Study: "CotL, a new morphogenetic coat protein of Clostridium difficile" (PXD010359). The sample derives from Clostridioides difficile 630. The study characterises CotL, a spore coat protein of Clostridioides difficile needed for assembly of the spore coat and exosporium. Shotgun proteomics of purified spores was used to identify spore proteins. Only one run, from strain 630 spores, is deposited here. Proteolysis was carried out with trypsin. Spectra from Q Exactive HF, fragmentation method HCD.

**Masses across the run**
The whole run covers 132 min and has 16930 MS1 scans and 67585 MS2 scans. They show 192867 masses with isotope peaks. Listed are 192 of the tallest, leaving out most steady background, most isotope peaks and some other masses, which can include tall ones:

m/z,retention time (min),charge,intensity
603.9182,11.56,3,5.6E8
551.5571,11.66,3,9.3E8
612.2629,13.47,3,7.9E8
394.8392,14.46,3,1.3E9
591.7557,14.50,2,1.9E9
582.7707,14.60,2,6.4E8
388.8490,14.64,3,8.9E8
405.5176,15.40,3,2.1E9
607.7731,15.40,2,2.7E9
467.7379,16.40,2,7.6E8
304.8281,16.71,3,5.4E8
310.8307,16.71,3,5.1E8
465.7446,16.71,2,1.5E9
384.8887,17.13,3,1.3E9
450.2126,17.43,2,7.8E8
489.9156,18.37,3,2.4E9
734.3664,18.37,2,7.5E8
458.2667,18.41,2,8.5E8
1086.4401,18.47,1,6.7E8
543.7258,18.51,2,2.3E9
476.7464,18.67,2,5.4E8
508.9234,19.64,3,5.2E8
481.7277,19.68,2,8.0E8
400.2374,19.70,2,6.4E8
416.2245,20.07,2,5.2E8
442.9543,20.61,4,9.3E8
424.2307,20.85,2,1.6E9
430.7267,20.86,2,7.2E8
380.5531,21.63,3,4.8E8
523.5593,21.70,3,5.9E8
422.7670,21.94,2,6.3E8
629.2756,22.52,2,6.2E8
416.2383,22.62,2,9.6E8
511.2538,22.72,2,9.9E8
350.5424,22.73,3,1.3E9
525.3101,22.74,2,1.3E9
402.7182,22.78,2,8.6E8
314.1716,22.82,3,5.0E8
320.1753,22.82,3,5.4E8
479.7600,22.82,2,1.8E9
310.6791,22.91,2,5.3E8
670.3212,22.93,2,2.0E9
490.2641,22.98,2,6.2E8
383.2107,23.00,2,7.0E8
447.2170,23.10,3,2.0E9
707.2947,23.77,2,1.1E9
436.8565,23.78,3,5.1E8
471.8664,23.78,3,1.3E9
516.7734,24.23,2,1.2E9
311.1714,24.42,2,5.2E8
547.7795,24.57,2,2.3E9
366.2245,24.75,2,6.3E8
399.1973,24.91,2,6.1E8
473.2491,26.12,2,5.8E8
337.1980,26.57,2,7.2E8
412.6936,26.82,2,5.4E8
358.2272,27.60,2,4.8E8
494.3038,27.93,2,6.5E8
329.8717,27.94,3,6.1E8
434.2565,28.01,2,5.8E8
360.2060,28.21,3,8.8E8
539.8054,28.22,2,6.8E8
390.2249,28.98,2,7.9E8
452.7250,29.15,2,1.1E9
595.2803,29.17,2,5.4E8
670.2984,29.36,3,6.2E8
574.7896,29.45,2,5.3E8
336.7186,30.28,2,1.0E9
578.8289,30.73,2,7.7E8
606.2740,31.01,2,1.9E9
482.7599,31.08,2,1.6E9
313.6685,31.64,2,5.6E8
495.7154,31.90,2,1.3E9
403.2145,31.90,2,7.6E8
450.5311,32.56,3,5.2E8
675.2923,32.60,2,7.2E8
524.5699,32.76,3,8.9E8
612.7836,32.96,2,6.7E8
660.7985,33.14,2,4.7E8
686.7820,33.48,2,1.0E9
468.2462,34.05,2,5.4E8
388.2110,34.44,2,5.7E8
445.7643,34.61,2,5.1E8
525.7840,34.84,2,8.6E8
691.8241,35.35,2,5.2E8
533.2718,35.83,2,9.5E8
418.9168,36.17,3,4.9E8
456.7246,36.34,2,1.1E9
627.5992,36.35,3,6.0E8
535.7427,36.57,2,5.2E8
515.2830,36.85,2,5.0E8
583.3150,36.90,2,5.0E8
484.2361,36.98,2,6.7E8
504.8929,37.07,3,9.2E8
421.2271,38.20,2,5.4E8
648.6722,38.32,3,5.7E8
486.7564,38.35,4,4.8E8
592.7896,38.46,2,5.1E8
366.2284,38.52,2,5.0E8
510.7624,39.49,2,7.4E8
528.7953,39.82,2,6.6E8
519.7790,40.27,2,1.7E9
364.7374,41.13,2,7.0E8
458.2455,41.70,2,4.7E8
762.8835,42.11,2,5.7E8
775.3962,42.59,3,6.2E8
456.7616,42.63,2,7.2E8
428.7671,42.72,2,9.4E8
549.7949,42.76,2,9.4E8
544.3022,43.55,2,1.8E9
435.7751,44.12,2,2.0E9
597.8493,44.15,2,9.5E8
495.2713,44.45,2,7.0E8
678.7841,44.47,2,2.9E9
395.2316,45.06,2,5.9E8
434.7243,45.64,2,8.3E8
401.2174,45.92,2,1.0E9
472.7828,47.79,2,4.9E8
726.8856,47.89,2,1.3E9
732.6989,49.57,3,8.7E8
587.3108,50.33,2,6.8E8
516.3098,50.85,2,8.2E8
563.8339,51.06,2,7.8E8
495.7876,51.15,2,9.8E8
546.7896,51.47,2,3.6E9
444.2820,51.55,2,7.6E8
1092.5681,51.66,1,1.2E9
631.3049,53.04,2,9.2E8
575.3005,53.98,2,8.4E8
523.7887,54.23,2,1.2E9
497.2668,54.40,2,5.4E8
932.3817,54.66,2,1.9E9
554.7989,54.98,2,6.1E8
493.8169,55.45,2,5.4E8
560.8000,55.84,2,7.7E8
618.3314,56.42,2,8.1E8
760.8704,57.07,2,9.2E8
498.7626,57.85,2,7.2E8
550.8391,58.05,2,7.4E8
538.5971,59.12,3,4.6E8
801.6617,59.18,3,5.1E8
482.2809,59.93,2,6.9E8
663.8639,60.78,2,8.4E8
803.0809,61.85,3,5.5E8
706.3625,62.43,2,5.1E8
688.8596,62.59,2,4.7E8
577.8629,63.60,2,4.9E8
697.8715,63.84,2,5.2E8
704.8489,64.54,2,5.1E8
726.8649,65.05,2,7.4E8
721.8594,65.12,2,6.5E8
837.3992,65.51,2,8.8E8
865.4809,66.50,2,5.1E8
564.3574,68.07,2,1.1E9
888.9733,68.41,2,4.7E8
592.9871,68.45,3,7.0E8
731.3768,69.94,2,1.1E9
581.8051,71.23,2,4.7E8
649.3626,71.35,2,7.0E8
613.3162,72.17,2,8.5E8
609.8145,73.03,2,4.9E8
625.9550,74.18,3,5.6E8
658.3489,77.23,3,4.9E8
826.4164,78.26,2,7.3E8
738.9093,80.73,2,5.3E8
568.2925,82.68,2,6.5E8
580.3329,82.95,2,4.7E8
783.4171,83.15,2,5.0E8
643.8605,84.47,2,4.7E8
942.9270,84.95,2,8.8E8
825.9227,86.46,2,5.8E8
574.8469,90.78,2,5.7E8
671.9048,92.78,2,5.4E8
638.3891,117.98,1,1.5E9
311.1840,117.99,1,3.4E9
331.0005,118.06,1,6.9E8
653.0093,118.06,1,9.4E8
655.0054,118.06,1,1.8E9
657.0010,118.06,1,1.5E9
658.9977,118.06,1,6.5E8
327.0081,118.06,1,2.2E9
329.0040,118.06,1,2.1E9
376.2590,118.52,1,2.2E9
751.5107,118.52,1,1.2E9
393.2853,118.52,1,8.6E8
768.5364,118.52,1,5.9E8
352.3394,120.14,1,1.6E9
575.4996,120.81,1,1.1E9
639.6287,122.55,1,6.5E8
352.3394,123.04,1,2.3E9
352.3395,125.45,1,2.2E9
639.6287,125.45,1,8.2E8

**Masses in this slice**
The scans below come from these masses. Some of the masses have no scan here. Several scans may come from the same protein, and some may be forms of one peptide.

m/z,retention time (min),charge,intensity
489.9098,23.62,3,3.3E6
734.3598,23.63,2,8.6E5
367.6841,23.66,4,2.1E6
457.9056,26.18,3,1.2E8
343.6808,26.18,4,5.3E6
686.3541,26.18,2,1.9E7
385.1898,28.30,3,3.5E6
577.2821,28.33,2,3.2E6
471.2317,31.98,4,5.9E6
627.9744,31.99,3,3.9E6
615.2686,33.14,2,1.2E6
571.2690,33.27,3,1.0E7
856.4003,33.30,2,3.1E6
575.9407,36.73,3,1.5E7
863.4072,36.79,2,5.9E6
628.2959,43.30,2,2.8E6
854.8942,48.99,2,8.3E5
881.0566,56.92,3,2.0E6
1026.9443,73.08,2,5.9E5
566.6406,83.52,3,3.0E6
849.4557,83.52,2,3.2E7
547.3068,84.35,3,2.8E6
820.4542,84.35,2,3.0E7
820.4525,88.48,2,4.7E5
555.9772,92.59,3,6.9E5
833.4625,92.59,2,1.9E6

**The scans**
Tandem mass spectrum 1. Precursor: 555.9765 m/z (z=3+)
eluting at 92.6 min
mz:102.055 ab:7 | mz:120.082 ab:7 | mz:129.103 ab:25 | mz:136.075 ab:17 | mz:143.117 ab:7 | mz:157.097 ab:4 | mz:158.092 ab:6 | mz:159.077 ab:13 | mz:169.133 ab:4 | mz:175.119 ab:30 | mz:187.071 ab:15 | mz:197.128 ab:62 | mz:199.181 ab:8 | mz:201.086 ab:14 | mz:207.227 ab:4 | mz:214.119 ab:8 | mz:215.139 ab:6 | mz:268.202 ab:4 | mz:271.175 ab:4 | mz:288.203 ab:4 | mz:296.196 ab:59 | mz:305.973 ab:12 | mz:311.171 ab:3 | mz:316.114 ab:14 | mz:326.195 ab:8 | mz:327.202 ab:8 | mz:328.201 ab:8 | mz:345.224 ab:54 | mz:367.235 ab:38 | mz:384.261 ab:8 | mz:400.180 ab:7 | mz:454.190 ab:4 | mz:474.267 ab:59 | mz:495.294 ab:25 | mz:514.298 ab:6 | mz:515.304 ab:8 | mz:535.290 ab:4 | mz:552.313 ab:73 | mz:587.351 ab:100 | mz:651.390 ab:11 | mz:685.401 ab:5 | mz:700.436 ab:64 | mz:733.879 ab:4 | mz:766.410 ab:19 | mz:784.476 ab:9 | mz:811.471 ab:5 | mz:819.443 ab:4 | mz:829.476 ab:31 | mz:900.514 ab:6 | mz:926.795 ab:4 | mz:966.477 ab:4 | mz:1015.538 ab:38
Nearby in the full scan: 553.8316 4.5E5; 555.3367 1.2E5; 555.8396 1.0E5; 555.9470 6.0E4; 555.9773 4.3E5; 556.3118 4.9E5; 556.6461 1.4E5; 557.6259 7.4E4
Candidate peptides:
#1 [Delta:H(2)C(2)]-IGVAQGVDAEIIEGLR	90%
Peak labels: 102.055 [Imm-E]; 129.103 [GV-CO internal]; 157.097 [GV internal]; 158.092 [y1-NH3]; 159.077 [DA-CO internal]; 169.133 [a2]; 175.119 [y1]; 187.071 [DA internal]; 197.128 [b2]; 201.086 [AE internal]; 268.202 [a3]; 271.175 [y2-NH3]; 288.203 [y2]; 296.196 [b3]; 316.114 [DAE internal]; 328.201 [y3-NH3]; 345.224 [y3]; 367.235 [b4]; 400.180 [QGVD internal]; 474.267 [y4]; 495.294 [b5]; 535.290 [b6-NH3]; 552.313 [b6]; 587.351 [y5]; 700.436 [y6]; 766.410 [b8]; 811.471 [y7-H2O]; 819.443 [b9-H2O]; 829.476 [y7]; 900.514 [y8]; 1015.538 [y9]

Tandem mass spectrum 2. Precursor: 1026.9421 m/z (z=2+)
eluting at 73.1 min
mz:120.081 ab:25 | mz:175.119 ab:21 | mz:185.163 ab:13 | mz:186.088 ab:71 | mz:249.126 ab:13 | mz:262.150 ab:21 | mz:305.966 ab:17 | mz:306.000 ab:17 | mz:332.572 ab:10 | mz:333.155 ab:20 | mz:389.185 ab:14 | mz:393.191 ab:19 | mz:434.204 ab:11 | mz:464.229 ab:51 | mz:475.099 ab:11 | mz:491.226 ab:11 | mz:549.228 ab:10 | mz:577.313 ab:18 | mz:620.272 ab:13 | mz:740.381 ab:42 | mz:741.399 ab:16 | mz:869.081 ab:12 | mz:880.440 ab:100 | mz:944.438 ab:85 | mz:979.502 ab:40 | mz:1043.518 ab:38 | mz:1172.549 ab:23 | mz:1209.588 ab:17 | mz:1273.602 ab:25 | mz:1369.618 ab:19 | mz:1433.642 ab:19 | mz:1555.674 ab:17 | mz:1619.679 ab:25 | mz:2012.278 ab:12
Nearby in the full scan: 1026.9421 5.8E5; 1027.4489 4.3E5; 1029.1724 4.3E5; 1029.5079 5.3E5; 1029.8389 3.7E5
Candidate peptides:
#1 ANFTGEC[Carbamidomethyl]TEVGM[Oxidation]YLAMSR	99%
Peak labels: 120.081 [Imm-F]; 175.119 [y1]; 186.088 [b2]; 249.126 [FT internal]; 262.150 [y2]; 333.155 [b3]; 393.191 [y3]; 434.204 [b4]; 464.229 [y4]; 491.226 [b5]; 577.313 [y5]; 620.272 [b6]; 740.381 [y6]; 880.440 [y8-CH4SO]; 944.438 [y8]; 979.502 [y9-CH4SO]; 1043.518 [y9]; 1172.549 [y10]; 1209.588 [y11-CH4SO]; 1273.602 [y11]; 1369.618 [y12-CH4SO]; 1433.642 [y12]; 1619.679 [y14]

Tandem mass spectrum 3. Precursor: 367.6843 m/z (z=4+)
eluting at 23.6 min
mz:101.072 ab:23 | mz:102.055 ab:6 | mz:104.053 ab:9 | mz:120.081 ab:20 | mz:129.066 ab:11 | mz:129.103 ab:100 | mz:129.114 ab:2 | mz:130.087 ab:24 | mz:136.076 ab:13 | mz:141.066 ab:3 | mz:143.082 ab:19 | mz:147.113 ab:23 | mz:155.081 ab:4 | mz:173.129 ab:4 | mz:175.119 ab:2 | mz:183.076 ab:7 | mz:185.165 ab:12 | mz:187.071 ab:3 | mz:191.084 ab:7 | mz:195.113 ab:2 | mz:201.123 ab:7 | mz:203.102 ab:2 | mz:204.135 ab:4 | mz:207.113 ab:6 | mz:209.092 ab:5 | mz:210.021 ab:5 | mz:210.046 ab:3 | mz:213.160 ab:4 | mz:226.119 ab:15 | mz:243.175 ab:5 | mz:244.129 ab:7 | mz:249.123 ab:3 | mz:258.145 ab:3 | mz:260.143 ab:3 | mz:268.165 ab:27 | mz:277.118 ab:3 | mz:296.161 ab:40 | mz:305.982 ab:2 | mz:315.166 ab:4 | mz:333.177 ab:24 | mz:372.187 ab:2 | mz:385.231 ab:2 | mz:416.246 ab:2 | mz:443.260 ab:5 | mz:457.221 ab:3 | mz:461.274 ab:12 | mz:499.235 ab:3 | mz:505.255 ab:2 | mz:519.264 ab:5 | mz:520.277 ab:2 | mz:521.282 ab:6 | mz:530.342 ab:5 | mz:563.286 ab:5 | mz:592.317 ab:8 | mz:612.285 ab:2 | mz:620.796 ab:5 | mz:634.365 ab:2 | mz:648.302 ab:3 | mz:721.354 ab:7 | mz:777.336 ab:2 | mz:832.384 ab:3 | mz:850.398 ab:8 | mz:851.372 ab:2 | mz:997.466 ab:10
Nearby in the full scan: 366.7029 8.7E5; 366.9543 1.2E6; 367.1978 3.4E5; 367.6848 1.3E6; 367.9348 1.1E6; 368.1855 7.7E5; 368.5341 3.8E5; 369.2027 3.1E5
Candidate peptides:
#1 VGADKFEEMKGEK	99%
Peak labels: 101.072 [GA-CO internal]; 102.055 [Imm-E]; 104.053 [Imm-M]; 120.081 [Imm-F]; 129.066 [GA internal]; 129.103 [a2]; 130.087 [y1-NH3]; 147.113 [y1]; 187.071 [AD internal]; 244.129 [DK internal]; 249.123 [FE-CO internal]; 258.145 [y2-H2O]; 260.143 [MK internal]; 277.118 [FE internal]; 315.166 [y3-H2O]; 333.177 [y3]; 372.187 [GADK internal]; 443.260 [y4-H2O]; 461.274 [y4]; 499.235 [y8²⁺]; 563.286 [y9²⁺]; 592.317 [y5]; 612.285 [y10-NH3²⁺]; 620.796 [y10²⁺]; 721.354 [y6]; 832.384 [y7-H2O]; 850.398 [y7]; 997.466 [y8]

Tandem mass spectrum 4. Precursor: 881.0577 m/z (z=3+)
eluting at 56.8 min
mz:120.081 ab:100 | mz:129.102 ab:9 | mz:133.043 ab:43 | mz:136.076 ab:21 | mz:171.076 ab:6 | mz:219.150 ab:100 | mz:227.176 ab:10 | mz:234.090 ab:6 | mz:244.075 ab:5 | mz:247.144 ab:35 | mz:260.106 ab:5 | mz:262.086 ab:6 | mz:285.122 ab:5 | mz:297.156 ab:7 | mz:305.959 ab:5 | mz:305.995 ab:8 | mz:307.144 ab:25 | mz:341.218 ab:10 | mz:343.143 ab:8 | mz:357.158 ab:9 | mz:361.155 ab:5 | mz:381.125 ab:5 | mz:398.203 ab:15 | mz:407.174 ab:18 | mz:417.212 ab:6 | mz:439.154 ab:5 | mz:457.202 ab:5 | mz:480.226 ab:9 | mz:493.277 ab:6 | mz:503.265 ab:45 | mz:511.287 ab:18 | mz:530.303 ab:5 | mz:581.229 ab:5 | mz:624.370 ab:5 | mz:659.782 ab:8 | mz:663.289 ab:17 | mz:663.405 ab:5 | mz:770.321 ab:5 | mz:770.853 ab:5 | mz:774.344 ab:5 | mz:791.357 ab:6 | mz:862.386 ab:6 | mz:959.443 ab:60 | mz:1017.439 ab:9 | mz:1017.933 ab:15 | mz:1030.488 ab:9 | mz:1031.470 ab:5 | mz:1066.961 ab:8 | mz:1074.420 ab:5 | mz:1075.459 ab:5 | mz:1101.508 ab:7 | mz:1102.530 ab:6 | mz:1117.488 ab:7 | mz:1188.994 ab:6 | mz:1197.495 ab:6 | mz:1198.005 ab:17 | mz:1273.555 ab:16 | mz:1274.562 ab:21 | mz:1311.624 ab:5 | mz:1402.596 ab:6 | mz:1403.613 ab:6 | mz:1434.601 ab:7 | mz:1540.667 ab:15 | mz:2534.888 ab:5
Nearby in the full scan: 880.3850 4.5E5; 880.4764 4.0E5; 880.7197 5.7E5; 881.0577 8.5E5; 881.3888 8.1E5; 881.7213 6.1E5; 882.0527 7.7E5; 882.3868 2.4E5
Candidate peptides:
#1 FVC[Carbamidomethyl]TVC[Carbamidomethyl]GYIHEGDAAPAQC[Carbamidomethyl]PVC[Carbamidomethyl]K via the M+2 peak	99%
Peak labels: 120.081 [Imm-F]; 129.102 [y1-H2O]; 133.043 [Imm-C(cam)]; 136.076 [Imm-Y]; 219.150 [a2]; 234.090 [C[Carbamidomethyl]T-CO internal]; 244.075 [C[Carbamidomethyl]T-H2O internal]; 247.144 [b2]; 260.106 [VC[Carbamidomethyl] internal]; 262.086 [C[Carbamidomethyl]T internal]; 297.156 [PAQ internal]; 307.144 [y2]; 343.143 [VC[Carbamidomethyl]T-H2O internal]; 357.158 [C[Carbamidomethyl]PV internal]; 361.155 [VC[Carbamidomethyl]T internal]; 381.125 [C[Carbamidomethyl]GY internal]; 407.174 [b3]; 439.154 [HEGD internal]; 480.226 [y8²⁺]; 503.265 [y4]; 663.289 [y5]; 791.357 [y6]; 862.386 [y7]; 959.443 [y8]; 1030.488 [y9]; 1101.508 [y10]; 1117.488 [b20²⁺]; 1273.555 [y12]; 1274.562 [y12 isotope]; 1402.596 [y13]

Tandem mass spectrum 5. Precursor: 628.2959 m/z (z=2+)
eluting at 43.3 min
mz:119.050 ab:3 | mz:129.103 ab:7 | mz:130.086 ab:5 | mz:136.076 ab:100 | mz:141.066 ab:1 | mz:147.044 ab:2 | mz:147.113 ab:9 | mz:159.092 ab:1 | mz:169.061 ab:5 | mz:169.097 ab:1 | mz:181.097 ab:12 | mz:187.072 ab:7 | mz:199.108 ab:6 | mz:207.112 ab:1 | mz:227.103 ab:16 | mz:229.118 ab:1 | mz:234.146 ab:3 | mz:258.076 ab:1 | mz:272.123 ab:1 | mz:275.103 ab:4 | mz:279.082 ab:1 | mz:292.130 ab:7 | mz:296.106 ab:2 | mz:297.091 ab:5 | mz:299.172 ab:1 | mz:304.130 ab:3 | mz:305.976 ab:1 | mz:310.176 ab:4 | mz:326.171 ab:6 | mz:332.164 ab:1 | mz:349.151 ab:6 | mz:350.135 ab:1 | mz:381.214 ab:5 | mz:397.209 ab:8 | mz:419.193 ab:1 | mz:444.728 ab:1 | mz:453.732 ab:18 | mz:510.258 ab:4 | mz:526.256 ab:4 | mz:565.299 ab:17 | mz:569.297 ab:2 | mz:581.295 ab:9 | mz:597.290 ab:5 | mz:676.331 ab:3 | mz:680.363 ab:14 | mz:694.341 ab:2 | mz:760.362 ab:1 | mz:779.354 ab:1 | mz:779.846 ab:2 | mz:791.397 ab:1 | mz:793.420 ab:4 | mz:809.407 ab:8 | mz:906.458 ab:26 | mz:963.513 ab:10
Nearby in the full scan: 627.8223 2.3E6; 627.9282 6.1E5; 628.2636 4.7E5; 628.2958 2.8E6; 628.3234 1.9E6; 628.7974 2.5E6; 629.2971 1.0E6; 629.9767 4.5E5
Candidate peptides:
#1 EGYPEVAEAYK	99%
Peak labels: 129.103 [y1-H2O]; 130.086 [y1-NH3]; 136.076 [Imm-Y]; 147.113 [y1]; 169.061 [b2-H2O]; 187.072 [b2]; 199.108 [PE-CO internal]; 227.103 [PE internal]; 229.118 [EV internal]; 272.123 [AEA internal]; 310.176 [y2]; 326.171 [PEV internal]; 350.135 [b3]; 381.214 [y3]; 444.728 [y8-H2O²⁺]; 453.732 [y8²⁺]; 510.258 [y4]; 526.256 [y9-H2O²⁺]; 581.295 [y5]; 597.290 [PEVAEA internal]; 680.363 [y6]; 791.397 [y7-H2O]; 809.407 [y7]; 906.458 [y8]
Apparently also in the isolation window: YQGLVEPAYSK (2+), giving 234.146 [y2]; 292.130 [b2]; 349.151 [b3]; 397.209 [y3]; 565.299 [y5]; 694.341 [y6]; 963.513 [y9]

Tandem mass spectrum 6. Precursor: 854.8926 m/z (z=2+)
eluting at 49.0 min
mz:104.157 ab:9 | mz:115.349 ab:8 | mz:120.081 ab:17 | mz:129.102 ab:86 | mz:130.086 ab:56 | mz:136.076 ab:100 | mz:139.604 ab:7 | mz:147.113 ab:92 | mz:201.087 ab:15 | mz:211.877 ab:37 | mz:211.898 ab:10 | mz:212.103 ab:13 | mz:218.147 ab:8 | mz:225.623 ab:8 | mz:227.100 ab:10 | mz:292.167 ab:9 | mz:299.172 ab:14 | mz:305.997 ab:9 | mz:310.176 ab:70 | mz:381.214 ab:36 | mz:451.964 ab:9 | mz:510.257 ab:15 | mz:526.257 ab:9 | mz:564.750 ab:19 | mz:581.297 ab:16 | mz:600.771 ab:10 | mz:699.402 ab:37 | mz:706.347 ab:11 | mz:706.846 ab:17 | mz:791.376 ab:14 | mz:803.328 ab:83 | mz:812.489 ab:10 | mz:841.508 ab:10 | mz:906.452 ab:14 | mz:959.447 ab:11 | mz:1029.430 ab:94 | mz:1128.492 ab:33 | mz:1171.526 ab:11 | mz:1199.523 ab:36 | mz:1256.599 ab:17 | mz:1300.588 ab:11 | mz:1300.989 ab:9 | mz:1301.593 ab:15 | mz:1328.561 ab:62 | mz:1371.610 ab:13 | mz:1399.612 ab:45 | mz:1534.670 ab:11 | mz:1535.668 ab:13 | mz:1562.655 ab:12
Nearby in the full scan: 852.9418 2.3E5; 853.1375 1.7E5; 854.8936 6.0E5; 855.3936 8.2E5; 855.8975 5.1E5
Compared with scan 5, this peptide measures about 453.19 Da heavier. Shared peaks include that scan's y1, y2, y3, y4, y5 and y8. Shifted by that mass: that scan's b3 to 803.328 (b7 here).
Candidate peptides:
#1 [Gln->pyro-Glu]-QADREGYPEVAEAYK	99%
Peak labels: 129.102 [y1-H2O]; 130.086 [y1-NH3]; 136.076 [Imm-Y]; 147.113 [y1]; 201.087 [AE internal]; 227.100 [PE internal]; 292.167 [y2-H2O]; 310.176 [y2]; 381.214 [y3]; 510.257 [y4]; 526.257 [y9-H2O²⁺]; 564.750 [b10²⁺]; 581.297 [y5]; 706.347 [y12²⁺]; 706.846 [y12²⁺ isotope]; 803.328 [b7]; 906.452 [y8]; 1029.430 [b9]; 1128.492 [b10]; 1199.523 [b11]; 1300.588 [a12]; 1301.593 [a12 isotope]; 1328.561 [b12]; 1371.610 [a13]; 1399.612 [b13]; 1562.655 [b14]

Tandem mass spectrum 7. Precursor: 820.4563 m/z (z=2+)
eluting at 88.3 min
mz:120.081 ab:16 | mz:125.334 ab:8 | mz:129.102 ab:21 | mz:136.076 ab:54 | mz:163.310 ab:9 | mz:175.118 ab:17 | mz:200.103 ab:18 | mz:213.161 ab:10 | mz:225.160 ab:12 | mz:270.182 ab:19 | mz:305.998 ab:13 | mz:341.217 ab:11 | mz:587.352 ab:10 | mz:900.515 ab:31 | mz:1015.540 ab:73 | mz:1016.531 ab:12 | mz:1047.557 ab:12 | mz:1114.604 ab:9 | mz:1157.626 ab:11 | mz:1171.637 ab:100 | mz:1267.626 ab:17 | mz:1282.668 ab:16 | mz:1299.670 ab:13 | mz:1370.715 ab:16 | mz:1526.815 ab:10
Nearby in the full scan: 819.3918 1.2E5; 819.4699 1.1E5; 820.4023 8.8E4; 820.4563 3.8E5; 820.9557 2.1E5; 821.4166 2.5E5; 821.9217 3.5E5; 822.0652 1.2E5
Relative to scan 1, the neutral mass is about 26.01 Da lighter. Shared peaks include scan 1's y1, y5, y8 and y9. Moved by the same mass: that scan's b3 to 270.182, b4 to 341.217.
Candidate peptides:
#1 IGVAQGVDAEIIEGLR	99%
Peak labels: 175.118 [y1]; 200.103 [AQ internal]; 270.182 [b3]; 341.217 [b4]; 587.352 [y5]; 900.515 [y8]; 1015.540 [y9]; 1114.604 [y10]; 1171.637 [y11]; 1282.668 [y12-NH3]; 1299.670 [y12]; 1370.715 [y13]; 1526.815 [y15]

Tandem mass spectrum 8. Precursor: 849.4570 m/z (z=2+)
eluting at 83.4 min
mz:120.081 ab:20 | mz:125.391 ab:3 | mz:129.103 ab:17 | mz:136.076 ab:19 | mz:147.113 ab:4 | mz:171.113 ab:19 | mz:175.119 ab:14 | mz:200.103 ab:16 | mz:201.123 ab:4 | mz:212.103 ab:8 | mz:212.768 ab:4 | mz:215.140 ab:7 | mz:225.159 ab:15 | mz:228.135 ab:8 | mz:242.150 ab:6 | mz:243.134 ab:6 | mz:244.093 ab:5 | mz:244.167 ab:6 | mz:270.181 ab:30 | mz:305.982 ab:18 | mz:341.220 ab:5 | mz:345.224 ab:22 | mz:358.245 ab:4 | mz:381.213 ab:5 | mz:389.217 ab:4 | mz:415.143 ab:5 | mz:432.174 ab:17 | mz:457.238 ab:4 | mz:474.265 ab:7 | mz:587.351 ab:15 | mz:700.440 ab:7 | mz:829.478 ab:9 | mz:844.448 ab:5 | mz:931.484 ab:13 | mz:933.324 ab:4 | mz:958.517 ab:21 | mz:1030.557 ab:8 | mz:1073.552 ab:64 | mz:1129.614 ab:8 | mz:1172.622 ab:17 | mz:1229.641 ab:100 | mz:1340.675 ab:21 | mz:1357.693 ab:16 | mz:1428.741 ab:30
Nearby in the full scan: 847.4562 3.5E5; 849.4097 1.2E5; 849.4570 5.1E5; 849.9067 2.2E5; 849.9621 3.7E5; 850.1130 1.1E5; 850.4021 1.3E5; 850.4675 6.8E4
Candidate peptides:
#1 IGVAQGVDEEIIEGLR	99%
Peak labels: 171.113 [b2]; 175.119 [y1]; 200.103 [AQ internal]; 215.140 [EI-CO internal]; 228.135 [GVA internal]; 243.134 [EI internal]; 270.181 [b3]; 341.220 [b4]; 345.224 [y3]; 457.238 [y4-NH3]; 474.265 [y4]; 587.351 [y5]; 700.440 [y6]; 829.478 [y7]; 958.517 [y8]; 1073.552 [y9]; 1172.622 [y10]; 1229.641 [y11]; 1340.675 [y12-NH3]; 1357.693 [y12]; 1428.741 [y13]

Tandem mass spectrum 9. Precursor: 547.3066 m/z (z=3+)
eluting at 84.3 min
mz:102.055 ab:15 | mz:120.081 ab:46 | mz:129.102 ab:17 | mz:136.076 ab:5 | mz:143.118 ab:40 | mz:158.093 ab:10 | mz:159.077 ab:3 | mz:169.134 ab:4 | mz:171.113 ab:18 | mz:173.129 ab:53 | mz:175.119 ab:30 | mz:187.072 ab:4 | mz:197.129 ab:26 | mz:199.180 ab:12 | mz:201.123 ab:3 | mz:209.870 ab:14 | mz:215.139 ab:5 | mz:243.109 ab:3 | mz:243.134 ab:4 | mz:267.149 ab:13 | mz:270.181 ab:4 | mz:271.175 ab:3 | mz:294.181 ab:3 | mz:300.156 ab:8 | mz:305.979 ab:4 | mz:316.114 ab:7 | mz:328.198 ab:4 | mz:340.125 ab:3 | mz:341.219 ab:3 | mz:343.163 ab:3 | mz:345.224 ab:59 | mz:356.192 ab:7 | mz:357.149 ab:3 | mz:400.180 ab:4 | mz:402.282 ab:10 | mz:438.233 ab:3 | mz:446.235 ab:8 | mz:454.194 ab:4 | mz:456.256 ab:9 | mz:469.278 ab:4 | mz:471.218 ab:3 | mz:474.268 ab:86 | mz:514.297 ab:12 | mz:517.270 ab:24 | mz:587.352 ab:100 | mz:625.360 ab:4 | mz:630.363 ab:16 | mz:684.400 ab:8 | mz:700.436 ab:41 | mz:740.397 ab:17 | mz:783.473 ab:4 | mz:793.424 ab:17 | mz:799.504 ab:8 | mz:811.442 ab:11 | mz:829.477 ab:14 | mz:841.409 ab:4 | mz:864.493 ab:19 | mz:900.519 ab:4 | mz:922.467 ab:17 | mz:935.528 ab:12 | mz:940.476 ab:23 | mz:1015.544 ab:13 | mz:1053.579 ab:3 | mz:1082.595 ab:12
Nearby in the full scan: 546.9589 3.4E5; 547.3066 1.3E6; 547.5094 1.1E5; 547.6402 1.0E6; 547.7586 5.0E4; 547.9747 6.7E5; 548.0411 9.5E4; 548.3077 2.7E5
The same neutral mass as scan 7, at another charge, but 4 min earlier. Shared peaks include scan 7's b3, b4, y1, y5, y8 and y9.
Candidate peptides:
#1 IGVAQGVDAEIIEGLR	99%
Peak labels: 102.055 [Imm-E]; 143.118 [a2]; 158.093 [y1-NH3]; 159.077 [DA-CO internal]; 171.113 [b2]; 175.119 [y1]; 187.072 [DA internal]; 215.139 [EI-CO internal]; 243.134 [EI internal]; 270.181 [b3]; 271.175 [y2-NH3]; 294.181 [y5²⁺]; 300.156 [IEG internal]; 316.114 [DAE internal]; 328.198 [y3-NH3]; 341.219 [b4]; 343.163 [GVDA internal]; 345.224 [y3]; 356.192 [GVAQ internal]; 400.180 [QGVD internal]; 456.256 [y4-H2O]; 469.278 [b5]; 474.268 [y4]; 587.352 [y5]; 700.436 [y6]; 740.397 [b8]; 793.424 [b9-H2O]; 829.477 [y7]; 900.519 [y8]; 922.467 [b10-H2O]; 940.476 [b10]; 1015.544 [y9]

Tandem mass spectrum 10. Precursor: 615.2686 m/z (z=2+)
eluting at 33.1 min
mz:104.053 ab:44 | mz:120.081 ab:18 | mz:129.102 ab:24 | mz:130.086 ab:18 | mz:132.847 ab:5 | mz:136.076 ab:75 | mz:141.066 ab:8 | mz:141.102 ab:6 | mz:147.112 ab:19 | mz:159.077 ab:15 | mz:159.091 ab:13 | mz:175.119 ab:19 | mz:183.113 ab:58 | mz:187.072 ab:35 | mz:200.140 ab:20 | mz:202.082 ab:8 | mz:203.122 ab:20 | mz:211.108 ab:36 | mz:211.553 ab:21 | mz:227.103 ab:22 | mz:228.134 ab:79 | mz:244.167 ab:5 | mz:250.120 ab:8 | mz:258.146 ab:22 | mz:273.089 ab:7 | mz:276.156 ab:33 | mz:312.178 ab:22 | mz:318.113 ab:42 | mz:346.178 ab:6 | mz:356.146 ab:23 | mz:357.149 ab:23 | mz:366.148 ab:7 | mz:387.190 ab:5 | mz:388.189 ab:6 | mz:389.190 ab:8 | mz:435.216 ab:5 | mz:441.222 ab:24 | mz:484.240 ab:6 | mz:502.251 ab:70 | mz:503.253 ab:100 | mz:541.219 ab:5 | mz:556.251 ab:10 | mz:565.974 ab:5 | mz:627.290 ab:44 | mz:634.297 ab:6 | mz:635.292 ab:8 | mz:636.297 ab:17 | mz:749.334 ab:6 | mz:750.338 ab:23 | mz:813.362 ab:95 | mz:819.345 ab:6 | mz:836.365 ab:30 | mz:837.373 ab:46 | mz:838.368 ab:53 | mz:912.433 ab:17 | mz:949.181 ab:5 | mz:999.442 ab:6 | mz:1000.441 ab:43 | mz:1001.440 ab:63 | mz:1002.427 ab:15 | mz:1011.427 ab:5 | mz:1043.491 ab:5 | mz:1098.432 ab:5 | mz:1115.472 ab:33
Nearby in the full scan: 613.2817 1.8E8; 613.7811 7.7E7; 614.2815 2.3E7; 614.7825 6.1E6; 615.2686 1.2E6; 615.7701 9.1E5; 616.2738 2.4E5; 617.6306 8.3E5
Candidate peptides:
#1 GEMVWADEHR	90%
Peak labels: 104.053 [Imm-M]; 159.077 [a2]; 159.091 [Imm-W]; 175.119 [y1]; 187.072 [b2]; 312.178 [y2]; 318.113 [b3]; 441.222 [y3]; 556.251 [y4]; 627.290 [y5]; 813.362 [y6]; 912.433 [y7]; 1043.491 [y8]

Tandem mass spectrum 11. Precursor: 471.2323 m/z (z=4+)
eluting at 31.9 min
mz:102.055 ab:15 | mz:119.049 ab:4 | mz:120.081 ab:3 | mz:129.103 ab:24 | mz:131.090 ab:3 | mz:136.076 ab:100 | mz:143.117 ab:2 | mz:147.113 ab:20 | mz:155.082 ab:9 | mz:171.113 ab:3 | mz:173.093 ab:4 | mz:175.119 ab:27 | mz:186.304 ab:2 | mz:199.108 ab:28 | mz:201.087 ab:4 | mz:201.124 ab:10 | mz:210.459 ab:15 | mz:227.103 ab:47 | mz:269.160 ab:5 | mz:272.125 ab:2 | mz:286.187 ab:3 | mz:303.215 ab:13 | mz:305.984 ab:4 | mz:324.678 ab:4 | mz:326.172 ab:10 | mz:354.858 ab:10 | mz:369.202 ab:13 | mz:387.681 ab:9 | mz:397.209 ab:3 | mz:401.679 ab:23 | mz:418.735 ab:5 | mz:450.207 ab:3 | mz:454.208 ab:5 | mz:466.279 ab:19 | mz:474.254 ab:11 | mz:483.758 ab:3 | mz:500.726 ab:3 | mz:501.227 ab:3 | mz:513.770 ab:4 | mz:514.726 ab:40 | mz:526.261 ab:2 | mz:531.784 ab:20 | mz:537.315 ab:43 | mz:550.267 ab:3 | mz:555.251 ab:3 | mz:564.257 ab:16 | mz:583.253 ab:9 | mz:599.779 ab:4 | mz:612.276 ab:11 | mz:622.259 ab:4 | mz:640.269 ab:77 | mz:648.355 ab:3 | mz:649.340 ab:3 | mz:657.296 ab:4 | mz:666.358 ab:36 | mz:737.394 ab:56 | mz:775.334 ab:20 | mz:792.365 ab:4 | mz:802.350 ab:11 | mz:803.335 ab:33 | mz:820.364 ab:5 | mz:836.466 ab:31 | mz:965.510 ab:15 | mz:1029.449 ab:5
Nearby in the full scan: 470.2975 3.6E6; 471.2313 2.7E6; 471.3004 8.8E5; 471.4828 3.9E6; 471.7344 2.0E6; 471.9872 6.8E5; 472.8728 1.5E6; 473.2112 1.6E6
Candidate peptides:
#1 QADREGYPEVAEAYKR	99%
Peak labels: 102.055 [Imm-E]; 136.076 [Imm-Y]; 143.117 [VA-CO internal]; 171.113 [VA internal]; 173.093 [AE-CO internal]; 175.119 [y1]; 199.108 [PE-CO internal]; 201.087 [AE internal]; 227.103 [PE internal]; 269.160 [y4²⁺]; 272.125 [AEA internal]; 286.187 [y2-NH3]; 303.215 [y2]; 324.678 [y5-H2O²⁺]; 326.172 [PEV internal]; 354.858 [y9³⁺]; 369.202 [y6²⁺]; 397.209 [PEVA internal]; 401.679 [b7-H2O²⁺]; 418.735 [y7²⁺]; 450.207 [b8-H2O²⁺]; 454.208 [b4-NH3]; 466.279 [y3]; 474.254 [y8-H2O²⁺]; 514.726 [b9-H2O²⁺]; 531.784 [y9²⁺]; 537.315 [y4]; 564.257 [b10-H2O²⁺]; 583.253 [b5-NH3]; 599.779 [b11-H2O²⁺]; 640.269 [b6-NH3]; 657.296 [b6]; 666.358 [y5]; 737.394 [y6]; 792.365 [a7]; 802.350 [b7-H2O]; 803.335 [b7-NH3]; 820.364 [b7]; 836.466 [y7]; 965.510 [y8]

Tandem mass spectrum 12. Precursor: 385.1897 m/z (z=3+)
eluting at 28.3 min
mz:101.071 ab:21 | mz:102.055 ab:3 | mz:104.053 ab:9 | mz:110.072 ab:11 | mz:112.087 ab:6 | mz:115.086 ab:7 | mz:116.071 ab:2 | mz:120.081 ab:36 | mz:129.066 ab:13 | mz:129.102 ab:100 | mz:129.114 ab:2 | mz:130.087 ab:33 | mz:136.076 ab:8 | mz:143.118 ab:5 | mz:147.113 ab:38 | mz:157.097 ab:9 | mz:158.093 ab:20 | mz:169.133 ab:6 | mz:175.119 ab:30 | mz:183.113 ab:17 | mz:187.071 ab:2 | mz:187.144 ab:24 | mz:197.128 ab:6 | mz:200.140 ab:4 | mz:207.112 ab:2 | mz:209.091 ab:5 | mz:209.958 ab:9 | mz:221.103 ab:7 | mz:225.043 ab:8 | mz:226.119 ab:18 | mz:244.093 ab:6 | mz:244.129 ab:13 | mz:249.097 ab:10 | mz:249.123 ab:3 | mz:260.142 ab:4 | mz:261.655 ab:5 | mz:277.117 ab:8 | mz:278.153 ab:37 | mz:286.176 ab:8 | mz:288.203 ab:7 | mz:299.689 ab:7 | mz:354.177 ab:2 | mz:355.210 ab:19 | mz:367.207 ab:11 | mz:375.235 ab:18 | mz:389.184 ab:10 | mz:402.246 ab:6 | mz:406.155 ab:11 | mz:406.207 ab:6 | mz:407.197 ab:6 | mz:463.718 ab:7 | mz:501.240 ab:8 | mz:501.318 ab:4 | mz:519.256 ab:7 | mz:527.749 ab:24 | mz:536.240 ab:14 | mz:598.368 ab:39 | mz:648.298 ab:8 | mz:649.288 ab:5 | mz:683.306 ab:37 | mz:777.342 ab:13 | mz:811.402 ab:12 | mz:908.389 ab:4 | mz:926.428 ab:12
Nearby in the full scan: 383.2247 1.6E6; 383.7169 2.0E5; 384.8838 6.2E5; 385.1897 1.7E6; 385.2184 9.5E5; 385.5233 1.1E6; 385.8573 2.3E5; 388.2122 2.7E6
Compared with scan 3, this peptide measures about 314.16 Da lighter. Shared peaks include scan 3's y1. Moved by the same mass, divided by the ion's charge: scan 3's y5 to 278.153 (y2 here), y6 to 407.197 (y3 here), y7 to 536.240 (y4 here), y8 to 683.306 (y5 here), y9²⁺ to 406.207 (y6²⁺ here).
Candidate peptides:
#1 VGADKFEEMK	99%
Peak labels: 101.071 [GA-CO internal]; 102.055 [Imm-E]; 104.053 [Imm-M]; 120.081 [Imm-F]; 129.066 [GA internal]; 129.102 [a2]; 130.087 [y1-NH3]; 147.113 [y1]; 157.097 [b2]; 187.071 [AD internal]; 200.140 [a3]; 244.093 [GAD internal]; 244.129 [DK internal]; 249.123 [FE-CO internal]; 260.142 [y2-H2O]; 277.117 [FE internal]; 278.153 [y2]; 389.184 [y3-H2O]; 406.207 [y6²⁺]; 407.197 [y3]; 463.718 [y7²⁺]; 527.749 [y9²⁺]; 536.240 [y4]; 683.306 [y5]; 811.402 [y6]; 926.428 [y7]

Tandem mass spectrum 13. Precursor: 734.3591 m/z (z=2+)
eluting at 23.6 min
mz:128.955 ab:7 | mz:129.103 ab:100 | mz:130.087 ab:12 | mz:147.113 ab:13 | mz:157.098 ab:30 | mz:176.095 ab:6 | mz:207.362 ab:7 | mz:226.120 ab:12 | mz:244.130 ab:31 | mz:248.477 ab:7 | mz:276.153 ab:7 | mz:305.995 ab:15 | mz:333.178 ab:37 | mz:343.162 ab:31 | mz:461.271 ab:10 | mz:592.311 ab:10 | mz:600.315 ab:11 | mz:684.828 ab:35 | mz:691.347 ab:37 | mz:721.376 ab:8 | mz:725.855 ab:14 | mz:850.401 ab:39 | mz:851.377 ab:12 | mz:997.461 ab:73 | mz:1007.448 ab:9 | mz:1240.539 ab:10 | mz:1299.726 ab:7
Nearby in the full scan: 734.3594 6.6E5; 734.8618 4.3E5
The same neutral mass as scan 3, at another charge and at about the same time. The peaks in common include scan 3's y1, y3, y4, y5, y7 and y8.
Candidate peptides:
#1 VGADKFEEMKGEK	99%
Peak labels: 129.103 [a2]; 130.087 [y1-NH3]; 147.113 [y1]; 157.098 [b2]; 244.130 [DK internal]; 276.153 [y2]; 333.178 [y3]; 343.162 [b4]; 461.271 [y4]; 592.311 [y5]; 600.315 [b6-H2O]; 684.828 [y12²⁺]; 725.855 [p-NH3²⁺]; 850.401 [y7]; 997.461 [y8]; 1007.448 [b9]

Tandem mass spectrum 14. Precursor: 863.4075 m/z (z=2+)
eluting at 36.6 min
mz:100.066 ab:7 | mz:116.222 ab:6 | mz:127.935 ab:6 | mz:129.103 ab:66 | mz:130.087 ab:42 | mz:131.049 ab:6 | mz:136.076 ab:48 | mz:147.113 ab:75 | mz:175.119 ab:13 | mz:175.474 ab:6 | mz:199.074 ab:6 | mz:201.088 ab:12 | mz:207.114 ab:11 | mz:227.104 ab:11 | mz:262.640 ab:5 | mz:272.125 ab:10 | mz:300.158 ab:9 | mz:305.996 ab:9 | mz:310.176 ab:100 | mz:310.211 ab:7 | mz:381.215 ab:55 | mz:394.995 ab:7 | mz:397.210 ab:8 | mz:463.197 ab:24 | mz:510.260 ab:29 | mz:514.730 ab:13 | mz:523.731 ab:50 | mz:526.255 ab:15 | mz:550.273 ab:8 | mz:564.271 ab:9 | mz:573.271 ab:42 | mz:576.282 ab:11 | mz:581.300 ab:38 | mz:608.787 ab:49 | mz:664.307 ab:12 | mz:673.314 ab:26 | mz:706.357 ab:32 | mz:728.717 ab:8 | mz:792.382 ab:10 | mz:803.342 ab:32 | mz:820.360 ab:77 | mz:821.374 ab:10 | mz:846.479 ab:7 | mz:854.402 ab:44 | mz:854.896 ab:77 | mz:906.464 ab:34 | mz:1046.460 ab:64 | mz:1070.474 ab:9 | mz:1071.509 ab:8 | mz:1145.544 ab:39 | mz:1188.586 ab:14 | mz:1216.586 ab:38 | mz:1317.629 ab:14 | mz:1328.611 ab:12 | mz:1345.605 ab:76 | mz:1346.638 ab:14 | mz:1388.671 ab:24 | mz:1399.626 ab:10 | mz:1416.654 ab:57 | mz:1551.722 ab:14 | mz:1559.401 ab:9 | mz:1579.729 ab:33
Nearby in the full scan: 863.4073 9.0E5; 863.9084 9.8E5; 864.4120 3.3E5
Against scan 6, the neutral mass is about 17.03 Da heavier. Shared peaks include that scan's y1, y2, y3, y4, y5, y8 and y12²⁺. Shifted by that mass, divided by the ion's charge: that scan's b7 to 820.360, b9 to 1046.460, b10 to 1145.544, b10²⁺ to 573.271, b12 to 1345.605.
Candidate peptides:
#1 QADREGYPEVAEAYK	99%
Peak labels: 129.103 [y1-H2O]; 130.087 [y1-NH3]; 136.076 [Imm-Y]; 147.113 [y1]; 201.088 [AE internal]; 227.104 [PE internal]; 272.125 [AEA internal]; 300.158 [EVA internal]; 310.176 [y2]; 381.215 [y3]; 397.210 [PEVA internal]; 510.260 [y4]; 514.730 [b9-H2O²⁺]; 523.731 [b9²⁺]; 526.255 [y9-H2O²⁺]; 564.271 [y5-NH3]; 573.271 [b10²⁺]; 581.300 [y5]; 608.787 [b11²⁺]; 664.307 [b12-H2O²⁺]; 673.314 [b12²⁺]; 706.357 [y12²⁺]; 792.382 [y7-NH3]; 803.342 [b7-NH3]; 820.360 [b7]; 854.402 [p-H2O²⁺]; 854.896 [p-NH3²⁺]; 906.464 [y8]; 1046.460 [b9]; 1145.544 [b10]; 1216.586 [b11]; 1328.611 [b12-NH3]; 1345.605 [b12]; 1399.626 [b13-NH3]; 1416.654 [b13]; 1551.722 [a14]; 1579.729 [b14]

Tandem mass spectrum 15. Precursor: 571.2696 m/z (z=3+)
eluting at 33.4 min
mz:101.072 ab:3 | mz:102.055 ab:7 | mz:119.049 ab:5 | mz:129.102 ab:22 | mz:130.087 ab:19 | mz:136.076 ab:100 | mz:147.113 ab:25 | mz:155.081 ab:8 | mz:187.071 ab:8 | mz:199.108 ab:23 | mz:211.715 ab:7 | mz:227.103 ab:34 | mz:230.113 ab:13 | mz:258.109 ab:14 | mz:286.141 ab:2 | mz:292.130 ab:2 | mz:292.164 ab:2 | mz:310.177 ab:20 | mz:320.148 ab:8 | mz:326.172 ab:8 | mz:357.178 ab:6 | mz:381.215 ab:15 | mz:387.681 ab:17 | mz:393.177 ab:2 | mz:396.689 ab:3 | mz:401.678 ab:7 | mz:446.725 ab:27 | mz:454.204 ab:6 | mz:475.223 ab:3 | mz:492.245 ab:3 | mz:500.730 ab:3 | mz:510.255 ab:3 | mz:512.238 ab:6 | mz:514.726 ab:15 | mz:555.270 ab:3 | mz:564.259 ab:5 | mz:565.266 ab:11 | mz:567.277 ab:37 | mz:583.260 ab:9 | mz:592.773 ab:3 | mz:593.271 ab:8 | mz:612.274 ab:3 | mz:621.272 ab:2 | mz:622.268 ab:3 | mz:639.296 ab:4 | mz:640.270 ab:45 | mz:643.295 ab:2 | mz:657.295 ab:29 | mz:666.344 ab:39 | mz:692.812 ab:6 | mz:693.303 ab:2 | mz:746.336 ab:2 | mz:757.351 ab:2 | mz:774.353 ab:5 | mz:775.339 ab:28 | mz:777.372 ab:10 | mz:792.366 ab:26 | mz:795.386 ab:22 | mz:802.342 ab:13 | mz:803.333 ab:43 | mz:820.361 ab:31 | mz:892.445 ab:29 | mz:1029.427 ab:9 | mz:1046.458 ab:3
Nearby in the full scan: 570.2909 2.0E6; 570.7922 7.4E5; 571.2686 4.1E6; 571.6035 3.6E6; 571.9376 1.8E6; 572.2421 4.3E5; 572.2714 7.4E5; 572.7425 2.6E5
Candidate peptides:
#1 QADREGYPEVGEAYK	99%
Peak labels: 101.072 [a1]; 102.055 [Imm-E]; 129.102 [y1-H2O]; 130.087 [y1-NH3]; 136.076 [Imm-Y]; 147.113 [y1]; 187.071 [AD internal]; 199.108 [PE-CO internal]; 227.103 [PE internal]; 258.109 [GEA internal]; 286.141 [EVG internal]; 292.130 [b5-NH3²⁺]; 292.164 [y2-H2O]; 310.177 [y2]; 320.148 [b6-H2O²⁺]; 326.172 [PEV internal]; 357.178 [VGEA internal]; 381.215 [y3]; 401.678 [b7-H2O²⁺]; 446.725 [y8²⁺]; 454.204 [b4-NH3]; 492.245 [y4-H2O]; 510.255 [y4]; 512.238 [PEVGE internal]; 514.726 [b9-H2O²⁺]; 564.259 [b10-H2O²⁺]; 565.266 [p-H2O³⁺]; 567.277 [y5]; 592.773 [b11-H2O²⁺]; 593.271 [b11-NH3²⁺]; 612.274 [y11-H2O²⁺]; 639.296 [b6-H2O]; 640.270 [b6-NH3]; 657.295 [b6]; 666.344 [y6]; 692.812 [b13-H2O²⁺]; 693.303 [b13-NH3²⁺]; 774.353 [b14-H2O²⁺]; 777.372 [y7-H2O]; 792.366 [y14²⁺]; 795.386 [y7]; 802.342 [b7-H2O]; 803.333 [b7-NH3]; 820.361 [b7]; 892.445 [y8]; 1029.427 [b9-NH3]; 1046.458 [b9]

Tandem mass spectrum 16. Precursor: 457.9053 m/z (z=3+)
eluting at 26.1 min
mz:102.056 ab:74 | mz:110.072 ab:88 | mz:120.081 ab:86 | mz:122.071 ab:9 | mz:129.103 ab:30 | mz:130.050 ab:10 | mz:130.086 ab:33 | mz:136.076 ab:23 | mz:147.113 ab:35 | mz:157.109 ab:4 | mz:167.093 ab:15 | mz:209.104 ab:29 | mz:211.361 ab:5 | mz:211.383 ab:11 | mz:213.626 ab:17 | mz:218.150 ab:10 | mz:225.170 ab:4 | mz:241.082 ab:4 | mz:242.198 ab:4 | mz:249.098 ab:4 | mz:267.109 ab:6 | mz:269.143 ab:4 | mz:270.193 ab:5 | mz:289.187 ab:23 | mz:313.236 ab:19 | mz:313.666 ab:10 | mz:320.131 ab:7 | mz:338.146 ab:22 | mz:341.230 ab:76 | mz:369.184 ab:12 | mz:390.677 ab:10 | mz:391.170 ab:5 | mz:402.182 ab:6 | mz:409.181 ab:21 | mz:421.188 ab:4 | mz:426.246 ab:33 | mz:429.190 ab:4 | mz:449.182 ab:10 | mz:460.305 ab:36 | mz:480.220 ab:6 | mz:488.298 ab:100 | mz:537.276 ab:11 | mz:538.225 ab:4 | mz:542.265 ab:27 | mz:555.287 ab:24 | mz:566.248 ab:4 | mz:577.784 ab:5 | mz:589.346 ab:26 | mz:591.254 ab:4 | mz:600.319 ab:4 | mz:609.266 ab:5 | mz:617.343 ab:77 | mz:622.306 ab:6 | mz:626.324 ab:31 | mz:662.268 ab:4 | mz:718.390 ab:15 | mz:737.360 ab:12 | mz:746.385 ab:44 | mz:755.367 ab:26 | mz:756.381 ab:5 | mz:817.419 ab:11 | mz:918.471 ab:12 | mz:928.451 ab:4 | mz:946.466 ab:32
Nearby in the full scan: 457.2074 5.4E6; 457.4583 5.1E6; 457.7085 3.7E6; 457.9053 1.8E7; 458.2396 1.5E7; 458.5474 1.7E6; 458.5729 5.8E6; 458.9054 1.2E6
Candidate peptides:
#1 RIAFEEAEHAAK	99%
Peak labels: 102.056 [Imm-E]; 110.072 [Imm-H]; 120.081 [Imm-F]; 129.103 [y1-H2O]; 130.086 [y1-NH3]; 147.113 [y1]; 209.104 [HA internal]; 213.626 [y4²⁺]; 218.150 [y2]; 242.198 [a2]; 249.098 [EH-H2O internal]; 267.109 [EH internal]; 269.143 [y5-H2O²⁺]; 270.193 [b2]; 289.187 [y3]; 313.236 [a3]; 313.666 [y6²⁺]; 338.146 [AEH internal]; 341.230 [b3]; 369.184 [y7-H2O²⁺]; 409.181 [AEHA internal]; 426.246 [y4]; 460.305 [a4]; 488.298 [b4]; 537.276 [y5-H2O]; 542.265 [b9²⁺]; 555.287 [y5]; 577.784 [b10²⁺]; 589.346 [a5]; 600.319 [b5-NH3]; 617.343 [b5]; 626.324 [y6]; 718.390 [a6]; 737.360 [y7-H2O]; 746.385 [b6]; 755.367 [y7]; 817.419 [b7]; 918.471 [a8]; 928.451 [b8-H2O]; 946.466 [b8]

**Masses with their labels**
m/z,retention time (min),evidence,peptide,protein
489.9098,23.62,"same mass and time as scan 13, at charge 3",VGADKFEEMKGEK,a variant or close relative of Rubrerythrin (Q18C45)
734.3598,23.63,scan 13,VGADKFEEMKGEK,a variant or close relative of Rubrerythrin (Q18C45)
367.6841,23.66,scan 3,VGADKFEEMKGEK,a variant or close relative of Rubrerythrin (Q18C45)
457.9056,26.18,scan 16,RIAFEEAEHAAK,Rubrerythrin (Q18C45)
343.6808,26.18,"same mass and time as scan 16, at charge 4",RIAFEEAEHAAK,Rubrerythrin (Q18C45)
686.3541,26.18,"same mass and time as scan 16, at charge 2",RIAFEEAEHAAK,Rubrerythrin (Q18C45)
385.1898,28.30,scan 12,VGADKFEEMK,Rubrerythrin (Q18C45)
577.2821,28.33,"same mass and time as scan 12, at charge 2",VGADKFEEMK,Rubrerythrin (Q18C45)
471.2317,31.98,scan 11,QADREGYPEVAEAYKR,Rubrerythrin (Q18C45)
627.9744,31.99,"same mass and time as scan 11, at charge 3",QADREGYPEVAEAYKR,Rubrerythrin (Q18C45)
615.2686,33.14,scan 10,GEMVWADEHR,Rubrerythrin (Q18C45)
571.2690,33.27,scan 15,QADREGYPEVGEAYK,a variant or close relative of Rubrerythrin (Q18C45)
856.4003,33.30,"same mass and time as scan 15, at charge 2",QADREGYPEVGEAYK,a variant or close relative of Rubrerythrin (Q18C45)
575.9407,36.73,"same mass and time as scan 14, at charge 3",QADREGYPEVAEAYK,Rubrerythrin (Q18C45)
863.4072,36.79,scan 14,QADREGYPEVAEAYK,Rubrerythrin (Q18C45)
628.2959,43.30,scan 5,EGYPEVAEAYK,Rubrerythrin (Q18C45)
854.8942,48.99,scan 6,[Gln->pyro-Glu]-QADREGYPEVAEAYK,Rubrerythrin (Q18C45)
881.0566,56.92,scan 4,FVC[Carbamidomethyl]TVC[Carbamidomethyl]GYIHEGDAAPAQC[Carbamidomethyl]PVC[Carbamidomethyl]K via the M+2 peak,Rubrerythrin (Q18C45)
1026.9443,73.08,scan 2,ANFTGEC[Carbamidomethyl]TEVGM[Oxidation]YLAMSR,Rubrerythrin (Q18C45)
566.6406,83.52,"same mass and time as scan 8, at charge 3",IGVAQGVDEEIIEGLR,a variant or close relative of Rubrerythrin (Q18C45)
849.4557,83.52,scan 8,IGVAQGVDEEIIEGLR,a variant or close relative of Rubrerythrin (Q18C45)
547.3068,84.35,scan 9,IGVAQGVDAEIIEGLR,Rubrerythrin (Q18C45)
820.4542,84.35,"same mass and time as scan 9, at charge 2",IGVAQGVDAEIIEGLR,Rubrerythrin (Q18C45)
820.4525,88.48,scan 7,IGVAQGVDAEIIEGLR,Rubrerythrin (Q18C45)
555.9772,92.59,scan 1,[Delta:H(2)C(2)]-IGVAQGVDAEIIEGLR,Rubrerythrin (Q18C45)
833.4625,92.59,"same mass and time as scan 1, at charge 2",[Delta:H(2)C(2)]-IGVAQGVDAEIIEGLR,Rubrerythrin (Q18C45)

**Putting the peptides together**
- Scans 1, 2, 3, 4, 5, 6, 7, 8, 9, 10, 11, 12, 13, 14, 15 and 16: 12 peptides of Rubrerythrin (CD630_15240, Q18C45) or of its close relatives.